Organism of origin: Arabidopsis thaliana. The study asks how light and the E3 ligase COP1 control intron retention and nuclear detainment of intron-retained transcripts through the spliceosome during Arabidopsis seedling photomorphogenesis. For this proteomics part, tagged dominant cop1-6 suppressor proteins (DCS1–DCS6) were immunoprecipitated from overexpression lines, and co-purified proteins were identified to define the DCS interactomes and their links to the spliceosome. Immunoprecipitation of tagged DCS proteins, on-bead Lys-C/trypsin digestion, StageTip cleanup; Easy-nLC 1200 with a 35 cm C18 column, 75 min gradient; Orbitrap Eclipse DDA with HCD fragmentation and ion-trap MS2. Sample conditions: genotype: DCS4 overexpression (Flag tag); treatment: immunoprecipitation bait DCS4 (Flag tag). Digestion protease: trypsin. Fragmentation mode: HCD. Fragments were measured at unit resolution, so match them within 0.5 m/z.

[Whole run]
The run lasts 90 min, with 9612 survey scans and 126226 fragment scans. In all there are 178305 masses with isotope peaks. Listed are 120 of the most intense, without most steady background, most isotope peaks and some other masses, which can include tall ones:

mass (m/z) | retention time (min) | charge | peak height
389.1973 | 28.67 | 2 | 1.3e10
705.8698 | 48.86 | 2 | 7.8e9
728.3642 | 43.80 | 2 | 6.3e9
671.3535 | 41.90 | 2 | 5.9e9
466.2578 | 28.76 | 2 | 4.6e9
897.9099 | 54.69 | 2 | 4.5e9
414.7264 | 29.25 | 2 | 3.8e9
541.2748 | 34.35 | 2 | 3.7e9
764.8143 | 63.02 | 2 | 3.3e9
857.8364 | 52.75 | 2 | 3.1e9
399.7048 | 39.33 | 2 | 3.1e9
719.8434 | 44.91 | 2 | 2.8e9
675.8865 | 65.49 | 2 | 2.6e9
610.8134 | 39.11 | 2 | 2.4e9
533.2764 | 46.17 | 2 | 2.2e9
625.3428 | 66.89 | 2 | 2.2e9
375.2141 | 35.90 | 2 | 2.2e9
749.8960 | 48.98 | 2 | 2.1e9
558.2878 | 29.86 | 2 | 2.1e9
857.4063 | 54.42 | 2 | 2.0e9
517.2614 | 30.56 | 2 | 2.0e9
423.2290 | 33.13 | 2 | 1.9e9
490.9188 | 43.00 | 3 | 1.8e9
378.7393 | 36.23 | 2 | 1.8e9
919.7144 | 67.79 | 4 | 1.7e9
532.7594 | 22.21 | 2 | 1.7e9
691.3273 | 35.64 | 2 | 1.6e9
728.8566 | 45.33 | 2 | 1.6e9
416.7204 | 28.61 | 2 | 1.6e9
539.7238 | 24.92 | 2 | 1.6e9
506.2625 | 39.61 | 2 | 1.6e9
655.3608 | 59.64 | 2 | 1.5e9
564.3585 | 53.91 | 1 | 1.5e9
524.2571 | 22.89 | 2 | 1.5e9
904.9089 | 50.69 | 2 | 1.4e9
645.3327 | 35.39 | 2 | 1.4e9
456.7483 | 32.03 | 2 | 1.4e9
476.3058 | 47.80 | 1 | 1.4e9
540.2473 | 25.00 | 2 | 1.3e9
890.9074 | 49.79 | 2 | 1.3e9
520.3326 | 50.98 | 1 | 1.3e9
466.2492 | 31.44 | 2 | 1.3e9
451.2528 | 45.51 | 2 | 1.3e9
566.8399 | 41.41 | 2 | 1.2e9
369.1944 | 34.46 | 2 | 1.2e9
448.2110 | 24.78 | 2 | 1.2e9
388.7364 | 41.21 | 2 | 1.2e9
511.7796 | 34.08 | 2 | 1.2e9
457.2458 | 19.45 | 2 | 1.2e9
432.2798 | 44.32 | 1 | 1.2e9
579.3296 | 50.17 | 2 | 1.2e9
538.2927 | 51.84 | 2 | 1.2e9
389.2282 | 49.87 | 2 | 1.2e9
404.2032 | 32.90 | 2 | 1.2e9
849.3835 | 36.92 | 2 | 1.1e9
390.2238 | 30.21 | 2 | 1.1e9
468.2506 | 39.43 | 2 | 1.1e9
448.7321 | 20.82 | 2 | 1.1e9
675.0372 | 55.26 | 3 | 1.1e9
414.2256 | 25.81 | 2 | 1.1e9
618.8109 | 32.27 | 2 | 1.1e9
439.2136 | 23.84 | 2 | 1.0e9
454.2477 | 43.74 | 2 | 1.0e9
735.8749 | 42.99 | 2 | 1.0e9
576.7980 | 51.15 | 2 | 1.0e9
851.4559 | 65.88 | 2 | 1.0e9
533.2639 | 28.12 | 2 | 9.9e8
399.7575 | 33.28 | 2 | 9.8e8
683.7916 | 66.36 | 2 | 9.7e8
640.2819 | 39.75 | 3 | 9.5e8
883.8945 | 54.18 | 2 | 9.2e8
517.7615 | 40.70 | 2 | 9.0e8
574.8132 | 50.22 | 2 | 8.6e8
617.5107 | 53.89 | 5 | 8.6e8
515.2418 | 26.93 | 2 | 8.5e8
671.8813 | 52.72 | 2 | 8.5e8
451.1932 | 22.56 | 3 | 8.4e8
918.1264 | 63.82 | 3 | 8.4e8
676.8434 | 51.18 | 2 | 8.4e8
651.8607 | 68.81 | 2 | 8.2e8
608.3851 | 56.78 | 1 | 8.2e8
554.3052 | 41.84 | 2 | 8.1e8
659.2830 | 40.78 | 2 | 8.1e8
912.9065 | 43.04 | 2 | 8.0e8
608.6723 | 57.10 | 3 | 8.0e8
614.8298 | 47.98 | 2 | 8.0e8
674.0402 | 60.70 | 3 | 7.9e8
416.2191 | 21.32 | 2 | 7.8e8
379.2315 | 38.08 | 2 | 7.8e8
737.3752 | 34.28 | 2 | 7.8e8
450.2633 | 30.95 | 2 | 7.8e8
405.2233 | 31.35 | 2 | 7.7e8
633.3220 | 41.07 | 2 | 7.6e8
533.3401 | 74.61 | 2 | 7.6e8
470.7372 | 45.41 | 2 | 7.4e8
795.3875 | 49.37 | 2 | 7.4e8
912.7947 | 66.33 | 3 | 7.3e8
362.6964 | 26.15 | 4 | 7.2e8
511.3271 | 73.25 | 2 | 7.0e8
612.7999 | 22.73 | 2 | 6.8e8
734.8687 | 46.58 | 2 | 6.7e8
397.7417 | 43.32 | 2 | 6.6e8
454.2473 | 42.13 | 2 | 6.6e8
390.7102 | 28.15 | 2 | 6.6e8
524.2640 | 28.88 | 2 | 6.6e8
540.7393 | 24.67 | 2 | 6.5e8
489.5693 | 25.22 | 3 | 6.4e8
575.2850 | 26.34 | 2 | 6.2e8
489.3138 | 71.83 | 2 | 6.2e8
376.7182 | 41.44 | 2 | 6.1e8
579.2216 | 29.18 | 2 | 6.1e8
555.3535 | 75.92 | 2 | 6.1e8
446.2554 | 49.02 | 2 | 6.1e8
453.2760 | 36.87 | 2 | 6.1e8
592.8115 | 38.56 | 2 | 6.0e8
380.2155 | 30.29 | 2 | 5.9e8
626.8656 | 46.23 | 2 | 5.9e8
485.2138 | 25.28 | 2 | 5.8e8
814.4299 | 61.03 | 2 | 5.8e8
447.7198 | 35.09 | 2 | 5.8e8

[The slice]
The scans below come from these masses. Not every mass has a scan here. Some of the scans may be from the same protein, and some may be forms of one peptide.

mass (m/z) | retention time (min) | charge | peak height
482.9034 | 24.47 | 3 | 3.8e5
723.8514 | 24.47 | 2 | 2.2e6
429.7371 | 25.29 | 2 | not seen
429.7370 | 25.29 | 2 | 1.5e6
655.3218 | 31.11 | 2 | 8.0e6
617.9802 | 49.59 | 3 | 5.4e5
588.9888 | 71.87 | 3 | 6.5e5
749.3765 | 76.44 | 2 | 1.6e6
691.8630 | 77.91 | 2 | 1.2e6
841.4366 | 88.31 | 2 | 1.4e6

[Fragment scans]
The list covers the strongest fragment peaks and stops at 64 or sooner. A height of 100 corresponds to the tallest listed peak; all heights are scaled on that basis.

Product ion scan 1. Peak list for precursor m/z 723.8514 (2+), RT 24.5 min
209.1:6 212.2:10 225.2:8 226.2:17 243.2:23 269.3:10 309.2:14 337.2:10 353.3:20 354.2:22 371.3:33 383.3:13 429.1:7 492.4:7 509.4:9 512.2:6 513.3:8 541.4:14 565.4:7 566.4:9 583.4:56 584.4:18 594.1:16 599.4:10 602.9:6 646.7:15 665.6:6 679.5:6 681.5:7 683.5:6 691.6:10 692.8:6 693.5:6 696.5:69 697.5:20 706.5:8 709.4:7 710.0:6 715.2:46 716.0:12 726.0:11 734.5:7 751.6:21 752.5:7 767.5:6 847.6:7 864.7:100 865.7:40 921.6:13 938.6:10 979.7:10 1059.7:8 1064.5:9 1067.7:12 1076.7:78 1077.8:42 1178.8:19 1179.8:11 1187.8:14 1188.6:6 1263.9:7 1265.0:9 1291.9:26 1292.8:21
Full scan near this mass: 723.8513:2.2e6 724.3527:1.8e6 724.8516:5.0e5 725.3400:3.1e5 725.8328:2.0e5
Annotated peaks: 225.2 = b2-H2O, 226.2 = b2-NH3, 243.2 = b2, 269.3 = y2, 353.3 = b3-H2O, 354.2 = b3-NH3, 371.3 = b3, 383.3 = y3, 512.2 = y4, 565.4 = b5-H2O, 566.4 = b5-NH3, 583.4 = b5, 584.4 = b5 13C, 594.1 = y11-H2O++, 599.4 = y5, 602.9 = y11++, 646.7 = b12++, 679.5 = y6-NH3, 696.5 = y6, 697.5 = y6 13C, 715.2 = prec-H2O++, 734.5 = b7-NH3, 751.6 = b7, 752.5 = b7 13C, 767.5 = y7, 847.6 = y8-NH3, 864.7 = y8, 865.7 = y8 13C, 979.7 = y9, 1059.7 = y10-NH3, 1064.5 = b10, 1076.7 = y10, 1077.8 = y10 13C, 1178.8 = b11, 1179.8 = b11 13C, 1187.8 = y11-NH3, 1188.6 = y11-NH3 13C, 1263.9 = a12, 1291.9 = b12, 1292.8 = b12 13C
Hits: {"KNQPDPAPSENLH": 0.99}

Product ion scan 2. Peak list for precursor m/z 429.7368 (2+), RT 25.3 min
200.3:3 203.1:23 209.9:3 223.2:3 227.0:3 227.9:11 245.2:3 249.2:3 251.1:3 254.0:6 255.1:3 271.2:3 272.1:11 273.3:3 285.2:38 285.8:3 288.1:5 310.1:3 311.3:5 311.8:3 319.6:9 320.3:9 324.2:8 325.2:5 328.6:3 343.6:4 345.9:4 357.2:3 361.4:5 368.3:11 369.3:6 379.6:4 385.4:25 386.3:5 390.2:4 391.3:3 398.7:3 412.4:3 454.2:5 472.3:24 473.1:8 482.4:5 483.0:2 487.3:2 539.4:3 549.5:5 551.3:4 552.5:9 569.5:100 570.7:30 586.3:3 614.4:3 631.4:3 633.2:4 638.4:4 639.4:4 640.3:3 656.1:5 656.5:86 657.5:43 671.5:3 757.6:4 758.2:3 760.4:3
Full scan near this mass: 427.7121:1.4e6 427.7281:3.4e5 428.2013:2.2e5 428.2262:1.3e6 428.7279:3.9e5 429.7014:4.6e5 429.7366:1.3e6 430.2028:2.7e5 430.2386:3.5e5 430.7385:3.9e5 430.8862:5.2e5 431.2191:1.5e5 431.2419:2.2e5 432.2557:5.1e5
Annotated peaks: 203.1 = b2, 227.9 = y4-H2O++, 272.1 = b3-H2O, 285.2 = y5++, 288.1 = y2, 368.3 = y3-NH3, 385.4 = y3, 386.3 = y3 13C, 472.3 = y4, 473.1 = y4 13C, 569.5 = y5, 570.7 = y5 13C, 638.4 = y6-H2O, 656.5 = y6, 657.5 = y6 13C
Hits: {"TTSPSPLR": 0.99}

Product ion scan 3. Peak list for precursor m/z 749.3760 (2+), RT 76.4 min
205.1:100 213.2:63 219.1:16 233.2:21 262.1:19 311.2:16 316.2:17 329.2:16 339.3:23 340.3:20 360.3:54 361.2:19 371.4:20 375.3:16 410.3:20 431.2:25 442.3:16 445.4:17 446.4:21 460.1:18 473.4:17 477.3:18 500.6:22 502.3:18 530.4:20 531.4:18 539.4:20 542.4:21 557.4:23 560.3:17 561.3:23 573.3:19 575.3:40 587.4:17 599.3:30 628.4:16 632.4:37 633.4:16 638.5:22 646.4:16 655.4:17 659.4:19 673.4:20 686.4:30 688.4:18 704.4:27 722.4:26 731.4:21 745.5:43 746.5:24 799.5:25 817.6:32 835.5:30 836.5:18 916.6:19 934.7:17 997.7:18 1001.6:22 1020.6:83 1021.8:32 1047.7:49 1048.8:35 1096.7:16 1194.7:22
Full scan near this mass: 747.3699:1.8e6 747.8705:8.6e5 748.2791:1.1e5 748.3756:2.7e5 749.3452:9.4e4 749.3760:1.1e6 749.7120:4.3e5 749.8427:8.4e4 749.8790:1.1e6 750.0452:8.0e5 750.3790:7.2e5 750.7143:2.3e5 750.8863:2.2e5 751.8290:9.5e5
Annotated peaks: 205.1 = y2, 213.2 = b2, 360.3 = b3, 361.2 = b3 13C, 445.4 = a4, 473.4 = b4, 502.3 = a5, 530.4 = b5, 599.3 = b6-H2O, 686.4 = b7-H2O, 704.4 = b7, 799.5 = b8-H2O, 817.6 = b8, 1047.7 = b10, 1048.8 = b10 13C, 1194.7 = b11
Hits: {"IVFLGSSIDDFVAD": 0.99}

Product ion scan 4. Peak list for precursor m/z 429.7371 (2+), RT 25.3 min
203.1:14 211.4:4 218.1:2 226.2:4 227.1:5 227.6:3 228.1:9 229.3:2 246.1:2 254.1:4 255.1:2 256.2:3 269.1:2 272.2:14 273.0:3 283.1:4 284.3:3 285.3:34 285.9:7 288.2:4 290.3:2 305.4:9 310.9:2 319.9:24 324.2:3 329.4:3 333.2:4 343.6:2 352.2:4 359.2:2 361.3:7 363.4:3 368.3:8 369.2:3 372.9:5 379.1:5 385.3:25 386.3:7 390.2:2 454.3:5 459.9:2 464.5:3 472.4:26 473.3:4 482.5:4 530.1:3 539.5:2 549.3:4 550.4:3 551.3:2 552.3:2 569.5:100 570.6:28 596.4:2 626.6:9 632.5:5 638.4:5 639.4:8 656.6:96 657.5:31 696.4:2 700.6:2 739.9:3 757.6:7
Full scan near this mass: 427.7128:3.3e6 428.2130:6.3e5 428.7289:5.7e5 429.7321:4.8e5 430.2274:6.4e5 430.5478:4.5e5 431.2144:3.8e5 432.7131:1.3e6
The same precursor as scan 2 and at about the same time. Shared peaks include that scan's b2, y2, y3, y4, y5, y5++ and y6.
Annotated peaks: 203.1 = b2, 272.2 = b3-H2O, 285.3 = y5++, 288.2 = y2, 290.3 = b3, 319.9 = y6-H2O++, 368.3 = y3-NH3, 385.3 = y3, 386.3 = y3 13C, 472.4 = y4, 473.3 = y4 13C, 569.5 = y5, 570.6 = y5 13C, 656.6 = y6, 657.5 = y6 13C, 757.6 = y7
Hits: {"TTSPSPLR": 0.99}

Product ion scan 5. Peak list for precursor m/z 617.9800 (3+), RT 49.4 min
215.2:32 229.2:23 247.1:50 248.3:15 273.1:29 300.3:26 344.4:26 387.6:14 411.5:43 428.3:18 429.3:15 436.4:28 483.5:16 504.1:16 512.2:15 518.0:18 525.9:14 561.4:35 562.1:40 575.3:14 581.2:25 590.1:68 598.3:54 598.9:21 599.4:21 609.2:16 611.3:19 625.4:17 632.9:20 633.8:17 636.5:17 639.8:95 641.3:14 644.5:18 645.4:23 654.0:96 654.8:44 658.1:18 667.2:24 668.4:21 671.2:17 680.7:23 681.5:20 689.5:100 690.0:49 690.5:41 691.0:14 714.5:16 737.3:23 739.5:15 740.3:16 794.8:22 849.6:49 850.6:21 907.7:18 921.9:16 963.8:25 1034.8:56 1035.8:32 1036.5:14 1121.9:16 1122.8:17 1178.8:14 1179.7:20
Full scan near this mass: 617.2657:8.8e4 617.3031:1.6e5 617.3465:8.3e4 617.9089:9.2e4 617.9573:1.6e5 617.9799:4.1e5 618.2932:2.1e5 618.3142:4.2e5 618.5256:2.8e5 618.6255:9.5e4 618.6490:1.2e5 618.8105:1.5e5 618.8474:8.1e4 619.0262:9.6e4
Annotated peaks: 247.1 = y2, 344.4 = y3-H2O, 518.0 = b10++, 561.4 = b11++, 581.2 = b12-H2O++, 590.1 = b12++, 654.0 = b13++, 680.7 = b14-H2O++, 689.5 = b14++, 714.5 = y7-NH3, 737.3 = b15-H2O++, 740.3 = y15++, 849.6 = b7, 850.6 = b7 13C, 963.8 = b9, 1034.8 = b10, 1035.8 = b10 13C, 1121.9 = b11, 1178.8 = b12
Hits: {"IM(+15.99)IHQPLGGASGQAIDVE": 0.99}

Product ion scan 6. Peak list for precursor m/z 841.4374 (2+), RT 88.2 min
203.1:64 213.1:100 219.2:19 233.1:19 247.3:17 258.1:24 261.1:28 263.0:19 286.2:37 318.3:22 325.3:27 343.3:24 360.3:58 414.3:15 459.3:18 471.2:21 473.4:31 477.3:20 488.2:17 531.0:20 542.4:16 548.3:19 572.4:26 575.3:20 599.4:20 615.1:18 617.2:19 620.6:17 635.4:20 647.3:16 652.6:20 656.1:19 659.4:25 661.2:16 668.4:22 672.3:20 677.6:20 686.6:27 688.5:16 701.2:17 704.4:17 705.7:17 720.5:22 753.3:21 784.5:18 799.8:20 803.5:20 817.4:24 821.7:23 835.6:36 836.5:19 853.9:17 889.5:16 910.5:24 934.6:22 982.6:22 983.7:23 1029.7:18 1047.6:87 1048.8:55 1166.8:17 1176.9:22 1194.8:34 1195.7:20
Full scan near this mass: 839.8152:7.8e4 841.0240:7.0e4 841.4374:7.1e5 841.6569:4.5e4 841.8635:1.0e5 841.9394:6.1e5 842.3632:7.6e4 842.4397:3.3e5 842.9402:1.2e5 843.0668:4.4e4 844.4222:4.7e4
Relative to scan 3, the neutral mass is about 184.12 Da heavier. Shared peaks include scan 3's b2, b3, b4, b7, b8, b10 and b11.
Annotated peaks: 203.1 = y2, 213.1 = b2, 318.3 = y3, 360.3 = b3, 473.4 = b4, 488.2 = y5, 599.4 = b6-H2O, 635.4 = y6, 686.6 = b7-H2O, 704.4 = b7, 817.4 = b8, 1029.7 = b10-H2O, 1047.6 = b10, 1048.8 = b10 13C, 1194.8 = b11, 1195.7 = b11 13C
Hits: {"IVFLGSSIDDFVADAI": 0.99}

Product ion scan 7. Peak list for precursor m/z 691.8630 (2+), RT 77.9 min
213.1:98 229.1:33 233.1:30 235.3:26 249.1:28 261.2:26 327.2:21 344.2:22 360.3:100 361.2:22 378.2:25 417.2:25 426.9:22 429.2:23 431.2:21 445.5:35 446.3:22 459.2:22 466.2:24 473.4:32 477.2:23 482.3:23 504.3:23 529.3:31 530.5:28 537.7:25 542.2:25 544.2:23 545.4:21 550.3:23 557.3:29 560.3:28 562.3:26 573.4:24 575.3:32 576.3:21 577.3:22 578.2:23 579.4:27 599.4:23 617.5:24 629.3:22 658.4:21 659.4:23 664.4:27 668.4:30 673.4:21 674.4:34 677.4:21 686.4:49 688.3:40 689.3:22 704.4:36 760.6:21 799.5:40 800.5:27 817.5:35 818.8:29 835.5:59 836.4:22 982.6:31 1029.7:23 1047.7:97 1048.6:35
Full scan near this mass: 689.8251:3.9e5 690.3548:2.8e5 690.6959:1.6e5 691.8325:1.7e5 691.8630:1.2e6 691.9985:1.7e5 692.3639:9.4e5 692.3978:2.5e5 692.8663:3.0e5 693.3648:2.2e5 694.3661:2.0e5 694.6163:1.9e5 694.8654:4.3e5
Against scan 3, the neutral mass is about 115.03 Da lighter. Recurring here: scan 3's b2, b3, b4, b7, b8 and b10.
Annotated peaks: 213.1 = b2, 360.3 = b3, 361.2 = b3 13C, 473.4 = b4, 599.4 = b6-H2O, 617.5 = b6, 686.4 = b7-H2O, 704.4 = b7, 799.5 = b8-H2O, 800.5 = b8-H2O 13C, 817.5 = b8, 1047.7 = b10, 1048.6 = b10 13C
Hits: {"IVFLGSSIDDFVA": 0.98}

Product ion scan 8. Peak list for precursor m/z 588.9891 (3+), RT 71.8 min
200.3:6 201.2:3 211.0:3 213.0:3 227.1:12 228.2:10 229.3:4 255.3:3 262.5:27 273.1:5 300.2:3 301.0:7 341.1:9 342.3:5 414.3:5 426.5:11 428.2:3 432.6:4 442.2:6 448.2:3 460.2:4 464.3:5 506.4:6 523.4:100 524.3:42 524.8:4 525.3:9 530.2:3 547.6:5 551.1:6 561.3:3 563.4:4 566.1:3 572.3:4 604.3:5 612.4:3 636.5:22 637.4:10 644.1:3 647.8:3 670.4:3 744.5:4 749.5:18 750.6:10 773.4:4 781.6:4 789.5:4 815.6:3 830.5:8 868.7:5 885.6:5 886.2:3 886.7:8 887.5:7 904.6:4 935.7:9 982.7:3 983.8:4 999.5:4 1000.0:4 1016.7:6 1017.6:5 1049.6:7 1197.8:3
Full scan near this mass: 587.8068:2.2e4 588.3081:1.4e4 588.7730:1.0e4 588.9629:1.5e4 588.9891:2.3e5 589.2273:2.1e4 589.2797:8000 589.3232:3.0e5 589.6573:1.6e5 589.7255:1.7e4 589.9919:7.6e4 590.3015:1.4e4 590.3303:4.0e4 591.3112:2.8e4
Annotated peaks: 227.1 = b2, 262.5 = y5++, 341.1 = b3, 426.5 = y4, 523.4 = y5, 524.3 = y5 13C, 636.5 = y6, 637.4 = y6 13C, 749.5 = y7, 750.6 = y7 13C, 830.5 = b7, 935.7 = y8, 1016.7 = b8, 1017.6 = b8 13C, 1049.6 = y9
Hits: {"LINLDFNWLIPGHGR": 0.99}

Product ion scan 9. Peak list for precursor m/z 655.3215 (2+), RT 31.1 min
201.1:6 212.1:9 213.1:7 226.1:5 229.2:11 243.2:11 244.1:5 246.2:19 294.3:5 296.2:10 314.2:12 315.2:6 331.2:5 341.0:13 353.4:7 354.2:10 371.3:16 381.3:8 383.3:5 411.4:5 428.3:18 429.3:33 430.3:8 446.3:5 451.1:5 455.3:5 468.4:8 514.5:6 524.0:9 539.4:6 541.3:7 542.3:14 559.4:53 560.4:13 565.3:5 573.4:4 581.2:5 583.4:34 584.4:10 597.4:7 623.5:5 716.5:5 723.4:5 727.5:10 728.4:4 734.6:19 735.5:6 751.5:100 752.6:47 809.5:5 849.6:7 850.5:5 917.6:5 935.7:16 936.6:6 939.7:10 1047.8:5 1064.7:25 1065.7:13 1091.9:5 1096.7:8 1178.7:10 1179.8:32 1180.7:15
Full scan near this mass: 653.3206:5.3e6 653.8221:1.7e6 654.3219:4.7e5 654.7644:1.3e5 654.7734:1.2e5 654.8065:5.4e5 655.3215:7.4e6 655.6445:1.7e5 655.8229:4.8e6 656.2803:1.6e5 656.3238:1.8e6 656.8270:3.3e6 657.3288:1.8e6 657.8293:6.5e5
Relative to scan 1, the neutral mass is about 137.06 Da lighter. Recurring here: scan 1's b2, b3, b5, b7, b10 and b11. Shifted by that mass: scan 1's y3 to 246.2 (y2 here), y6 to 559.4 (y5 here), y8 to 727.5 (y7 here), y10 to 939.7 (y9 here).
Annotated peaks: 226.1 = b2-NH3, 229.2 = y2-NH3, 243.2 = b2, 246.2 = y2, 341.0 = b6++, 353.4 = b3-H2O, 354.2 = b3-NH3, 371.3 = b3, 468.4 = b4, 541.3 = y5-H2O, 542.3 = y5-NH3, 559.4 = y5, 560.4 = y5 13C, 565.3 = b5-H2O, 583.4 = b5, 584.4 = b5 13C, 723.4 = a7, 727.5 = y7, 728.4 = y7 13C, 734.6 = b7-NH3, 735.5 = b7-NH3 13C, 751.5 = b7, 752.6 = b7 13C, 917.6 = b9-H2O, 935.7 = b9, 936.6 = b9 13C, 939.7 = y9, 1047.8 = b10-NH3, 1064.7 = b10, 1065.7 = b10 13C, 1178.7 = b11
Hits: {"KNQPDPAPSENL": 0.99}

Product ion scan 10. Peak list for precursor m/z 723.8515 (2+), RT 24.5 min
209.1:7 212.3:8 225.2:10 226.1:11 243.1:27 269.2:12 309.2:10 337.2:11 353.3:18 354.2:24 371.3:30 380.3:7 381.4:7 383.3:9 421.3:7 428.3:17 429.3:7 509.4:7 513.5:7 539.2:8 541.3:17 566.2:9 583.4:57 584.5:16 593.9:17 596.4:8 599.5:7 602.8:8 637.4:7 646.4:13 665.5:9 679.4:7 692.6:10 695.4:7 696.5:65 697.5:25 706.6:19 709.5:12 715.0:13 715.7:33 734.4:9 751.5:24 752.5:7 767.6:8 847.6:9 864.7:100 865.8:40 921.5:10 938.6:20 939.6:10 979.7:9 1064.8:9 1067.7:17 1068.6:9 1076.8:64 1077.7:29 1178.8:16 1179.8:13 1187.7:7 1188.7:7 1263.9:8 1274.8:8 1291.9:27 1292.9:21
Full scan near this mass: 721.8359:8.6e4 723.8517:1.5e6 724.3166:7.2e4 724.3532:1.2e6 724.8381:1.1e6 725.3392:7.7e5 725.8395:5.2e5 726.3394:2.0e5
The same precursor as scan 1 and at about the same time. Recurring here: that scan's y3, y5, y6, y7, y8, y9, y10 and y11++.
Annotated peaks: 225.2 = b2-H2O, 226.1 = b2-NH3, 243.1 = b2, 269.2 = y2, 353.3 = b3-H2O, 354.2 = b3-NH3, 371.3 = b3, 383.3 = y3, 539.2 = y10++, 566.2 = b5-NH3, 583.4 = b5, 584.5 = b5 13C, 599.5 = y5, 602.8 = y11++, 679.4 = y6-NH3, 696.5 = y6, 697.5 = y6 13C, 715.0 = prec-H2O++, 734.4 = b7-NH3, 751.5 = b7, 752.5 = b7 13C, 767.6 = y7, 847.6 = y8-NH3, 864.7 = y8, 865.8 = y8 13C, 979.7 = y9, 1064.8 = b10, 1076.8 = y10, 1077.7 = y10 13C, 1178.8 = b11, 1179.8 = b11 13C, 1187.7 = y11-NH3, 1263.9 = a12, 1274.8 = b12-NH3, 1291.9 = b12, 1292.9 = b12 13C
Hits: {"KNQPDPAPSENLH": 0.99}

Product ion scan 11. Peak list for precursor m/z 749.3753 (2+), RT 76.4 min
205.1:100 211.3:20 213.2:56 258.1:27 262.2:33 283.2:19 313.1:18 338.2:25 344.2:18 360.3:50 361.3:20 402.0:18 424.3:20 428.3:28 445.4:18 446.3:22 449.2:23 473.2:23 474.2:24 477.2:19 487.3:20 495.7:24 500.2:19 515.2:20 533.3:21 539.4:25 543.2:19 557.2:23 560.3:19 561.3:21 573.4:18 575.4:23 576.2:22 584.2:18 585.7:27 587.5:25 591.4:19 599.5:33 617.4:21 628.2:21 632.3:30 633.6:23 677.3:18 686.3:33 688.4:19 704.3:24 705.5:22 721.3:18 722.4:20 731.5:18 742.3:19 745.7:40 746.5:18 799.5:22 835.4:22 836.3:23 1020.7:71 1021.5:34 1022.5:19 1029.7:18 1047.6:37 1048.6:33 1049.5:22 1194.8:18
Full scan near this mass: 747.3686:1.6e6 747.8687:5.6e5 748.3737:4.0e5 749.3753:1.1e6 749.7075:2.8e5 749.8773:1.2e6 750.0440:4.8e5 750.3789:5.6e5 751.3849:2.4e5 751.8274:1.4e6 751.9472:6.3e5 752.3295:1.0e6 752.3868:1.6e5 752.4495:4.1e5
Same precursor as scan 3 and at about the same time. Recurring here: scan 3's b2, b3, b4, b7, b10, b11 and y2.
Annotated peaks: 205.1 = y2, 213.2 = b2, 360.3 = b3, 445.4 = a4, 473.2 = b4, 599.5 = b6-H2O, 617.4 = b6, 686.3 = b7-H2O, 704.3 = b7, 799.5 = b8-H2O, 1029.7 = b10-H2O, 1047.6 = b10, 1194.8 = b11
Hits: {"IVFLGSSIDDFVAD": 0.98}

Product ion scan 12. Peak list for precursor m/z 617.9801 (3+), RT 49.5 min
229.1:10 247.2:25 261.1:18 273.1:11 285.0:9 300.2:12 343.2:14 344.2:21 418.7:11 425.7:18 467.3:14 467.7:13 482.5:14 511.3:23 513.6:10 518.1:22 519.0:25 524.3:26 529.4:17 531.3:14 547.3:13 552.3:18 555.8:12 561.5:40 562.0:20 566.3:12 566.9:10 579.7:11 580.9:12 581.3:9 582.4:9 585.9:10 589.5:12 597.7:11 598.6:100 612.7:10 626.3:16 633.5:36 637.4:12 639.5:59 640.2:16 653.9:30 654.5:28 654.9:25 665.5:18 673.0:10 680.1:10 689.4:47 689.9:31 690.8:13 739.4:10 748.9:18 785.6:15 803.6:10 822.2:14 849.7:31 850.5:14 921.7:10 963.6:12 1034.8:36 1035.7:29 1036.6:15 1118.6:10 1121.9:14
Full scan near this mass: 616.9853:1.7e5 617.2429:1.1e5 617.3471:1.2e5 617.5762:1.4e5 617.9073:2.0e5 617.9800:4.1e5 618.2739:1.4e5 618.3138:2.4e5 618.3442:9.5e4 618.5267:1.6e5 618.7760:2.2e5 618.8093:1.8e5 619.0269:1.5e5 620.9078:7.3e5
Same precursor as scan 5 and at about the same time. The peaks in common include scan 5's b7, b9, b10, b10++, b11++, b13++, b14++ and y2.
Annotated peaks: 247.2 = y2, 261.1 = b2, 344.2 = y3-H2O, 482.5 = b9++, 511.3 = b4, 518.1 = b10++, 561.5 = b11++, 639.5 = b5, 653.9 = b13++, 689.4 = b14++, 803.6 = b16++, 849.7 = b7, 850.5 = b7 13C, 963.6 = b9, 1034.8 = b10, 1035.7 = b10 13C
Hits: {"IM(+15.99)IHQPLGGASGQAIDVE": 0.99}

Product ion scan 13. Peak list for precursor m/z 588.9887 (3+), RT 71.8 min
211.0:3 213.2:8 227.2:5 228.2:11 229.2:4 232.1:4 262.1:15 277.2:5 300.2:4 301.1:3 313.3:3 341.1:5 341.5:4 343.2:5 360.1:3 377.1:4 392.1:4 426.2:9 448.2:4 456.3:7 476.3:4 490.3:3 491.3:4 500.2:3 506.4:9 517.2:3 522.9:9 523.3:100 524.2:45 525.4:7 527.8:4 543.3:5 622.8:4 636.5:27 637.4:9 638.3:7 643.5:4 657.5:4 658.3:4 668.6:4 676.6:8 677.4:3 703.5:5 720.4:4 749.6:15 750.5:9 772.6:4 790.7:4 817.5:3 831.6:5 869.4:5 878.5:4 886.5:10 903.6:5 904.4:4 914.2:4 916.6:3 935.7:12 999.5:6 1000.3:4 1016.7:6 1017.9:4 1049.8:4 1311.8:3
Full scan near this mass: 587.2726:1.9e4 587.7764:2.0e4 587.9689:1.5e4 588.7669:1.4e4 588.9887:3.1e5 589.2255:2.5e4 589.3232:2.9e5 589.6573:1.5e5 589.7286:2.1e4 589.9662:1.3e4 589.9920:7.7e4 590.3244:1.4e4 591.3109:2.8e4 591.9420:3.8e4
Same precursor as scan 8 and at about the same time. The peaks in common include scan 8's b8, y4, y5, y5++, y6, y7, y8 and y9.
Annotated peaks: 227.2 = b2, 232.1 = y2, 262.1 = y5++, 313.3 = a3, 426.2 = y4, 506.4 = y5-NH3, 523.3 = y5, 524.2 = y5 13C, 636.5 = y6, 637.4 = y6 13C, 749.6 = y7, 750.5 = y7 13C, 935.7 = y8, 1016.7 = b8, 1049.8 = y9, 1311.8 = y11
Hits: {"LINLDFNWLIPGHGR": 0.99}

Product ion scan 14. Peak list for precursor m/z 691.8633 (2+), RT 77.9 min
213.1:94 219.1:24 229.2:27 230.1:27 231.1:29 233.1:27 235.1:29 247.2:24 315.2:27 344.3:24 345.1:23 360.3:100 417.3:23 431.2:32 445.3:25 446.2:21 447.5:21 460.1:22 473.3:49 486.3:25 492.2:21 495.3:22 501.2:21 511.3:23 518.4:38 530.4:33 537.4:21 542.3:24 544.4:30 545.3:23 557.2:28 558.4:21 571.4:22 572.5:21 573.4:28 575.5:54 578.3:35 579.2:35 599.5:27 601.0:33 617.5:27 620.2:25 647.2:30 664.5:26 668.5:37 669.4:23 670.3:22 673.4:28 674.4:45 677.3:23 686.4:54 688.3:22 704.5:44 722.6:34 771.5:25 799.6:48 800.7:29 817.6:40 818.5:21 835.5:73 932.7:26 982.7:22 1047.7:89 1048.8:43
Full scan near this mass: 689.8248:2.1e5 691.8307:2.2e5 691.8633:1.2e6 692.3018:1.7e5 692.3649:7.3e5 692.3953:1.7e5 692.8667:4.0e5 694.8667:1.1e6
The same precursor as scan 7 and at about the same time. The peaks in common include that scan's b2, b3, b4, b6, b7, b8 and b10.
Annotated peaks: 213.1 = b2, 360.3 = b3, 445.3 = a4, 473.3 = b4, 530.4 = b5, 599.5 = b6-H2O, 617.5 = b6, 686.4 = b7-H2O, 704.5 = b7, 799.6 = b8-H2O, 800.7 = b8-H2O 13C, 817.6 = b8, 818.5 = b8 13C, 932.7 = b9, 1047.7 = b10, 1048.8 = b10 13C
Hits: {"IVFLGSSIDDFVA": 0.99}

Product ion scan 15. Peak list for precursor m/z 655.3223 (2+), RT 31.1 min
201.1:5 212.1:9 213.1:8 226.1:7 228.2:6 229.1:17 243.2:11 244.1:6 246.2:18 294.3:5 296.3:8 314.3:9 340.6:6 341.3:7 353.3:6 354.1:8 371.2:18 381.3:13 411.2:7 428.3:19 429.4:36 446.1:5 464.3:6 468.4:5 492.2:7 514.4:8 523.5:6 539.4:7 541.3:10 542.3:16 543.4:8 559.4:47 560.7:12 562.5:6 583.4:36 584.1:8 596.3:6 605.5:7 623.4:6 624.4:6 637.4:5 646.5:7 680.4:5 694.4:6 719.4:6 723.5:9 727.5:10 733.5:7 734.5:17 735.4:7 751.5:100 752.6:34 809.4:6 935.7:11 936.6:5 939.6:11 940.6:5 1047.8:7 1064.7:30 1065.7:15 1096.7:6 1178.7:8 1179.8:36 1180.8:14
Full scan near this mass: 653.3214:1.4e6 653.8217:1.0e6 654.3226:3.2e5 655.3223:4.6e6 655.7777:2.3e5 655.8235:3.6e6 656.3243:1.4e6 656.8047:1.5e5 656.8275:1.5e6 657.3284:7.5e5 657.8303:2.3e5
Same precursor as scan 9 and at about the same time. Shared peaks include that scan's b7, b9, b10, b11, y2, y5, y7 and y9.
Annotated peaks: 243.2 = b2, 246.2 = y2, 353.3 = b3-H2O, 371.2 = b3, 468.4 = b4, 542.3 = y5-NH3, 543.4 = y5-NH3 13C, 559.4 = y5, 583.4 = b5, 646.5 = prec-H2O++, 680.4 = b6, 727.5 = y7, 733.5 = b7-H2O, 734.5 = b7-NH3, 735.4 = b7-NH3 13C, 751.5 = b7, 752.6 = b7 13C, 935.7 = b9, 936.6 = b9 13C, 939.6 = y9, 940.6 = y9 13C, 1047.8 = b10-NH3, 1064.7 = b10, 1065.7 = b10 13C, 1178.7 = b11
Hits: {"KNQPDPAPSENL": 0.99}

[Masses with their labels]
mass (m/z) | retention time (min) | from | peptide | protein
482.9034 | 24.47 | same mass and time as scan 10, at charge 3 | KNQPDPAPSENLH | hypothetical protein (A0A178W6J0)
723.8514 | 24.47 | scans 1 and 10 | KNQPDPAPSENLH | hypothetical protein (A0A178W6J0)
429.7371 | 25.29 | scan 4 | TTSPSPLR | CLPP4
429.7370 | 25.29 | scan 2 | TTSPSPLR | CLPP4
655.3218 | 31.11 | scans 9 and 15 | KNQPDPAPSENL | hypothetical protein (A0A178W6J0)
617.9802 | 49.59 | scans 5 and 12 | IM(+15.99)IHQPLGGASGQAIDVE | CLPP4
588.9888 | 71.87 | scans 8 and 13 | LINLDFNWLIPGHGR | T16L1.30
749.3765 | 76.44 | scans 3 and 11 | IVFLGSSIDDFVAD | CLPP4
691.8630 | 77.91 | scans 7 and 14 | IVFLGSSIDDFVA | CLPP4
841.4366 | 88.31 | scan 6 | IVFLGSSIDDFVADAI | CLPP4

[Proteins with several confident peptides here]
- Scans 1, 9, 10 and 15: 2 peptides of hypothetical protein (AXX17_At1g17890, A0A178W6J0). These scans cover residues 136-148 of its 232 residues.
- Scans 2, 3, 4, 5, 6, 7, 11, 12 and 14: 5 peptides of ATP-dependent Clp protease proteolytic subunit 4, chloroplastic (CLPP4, Q94B60). These scans cover residues 50-57, 89-104 and 180-197 of its 292 residues.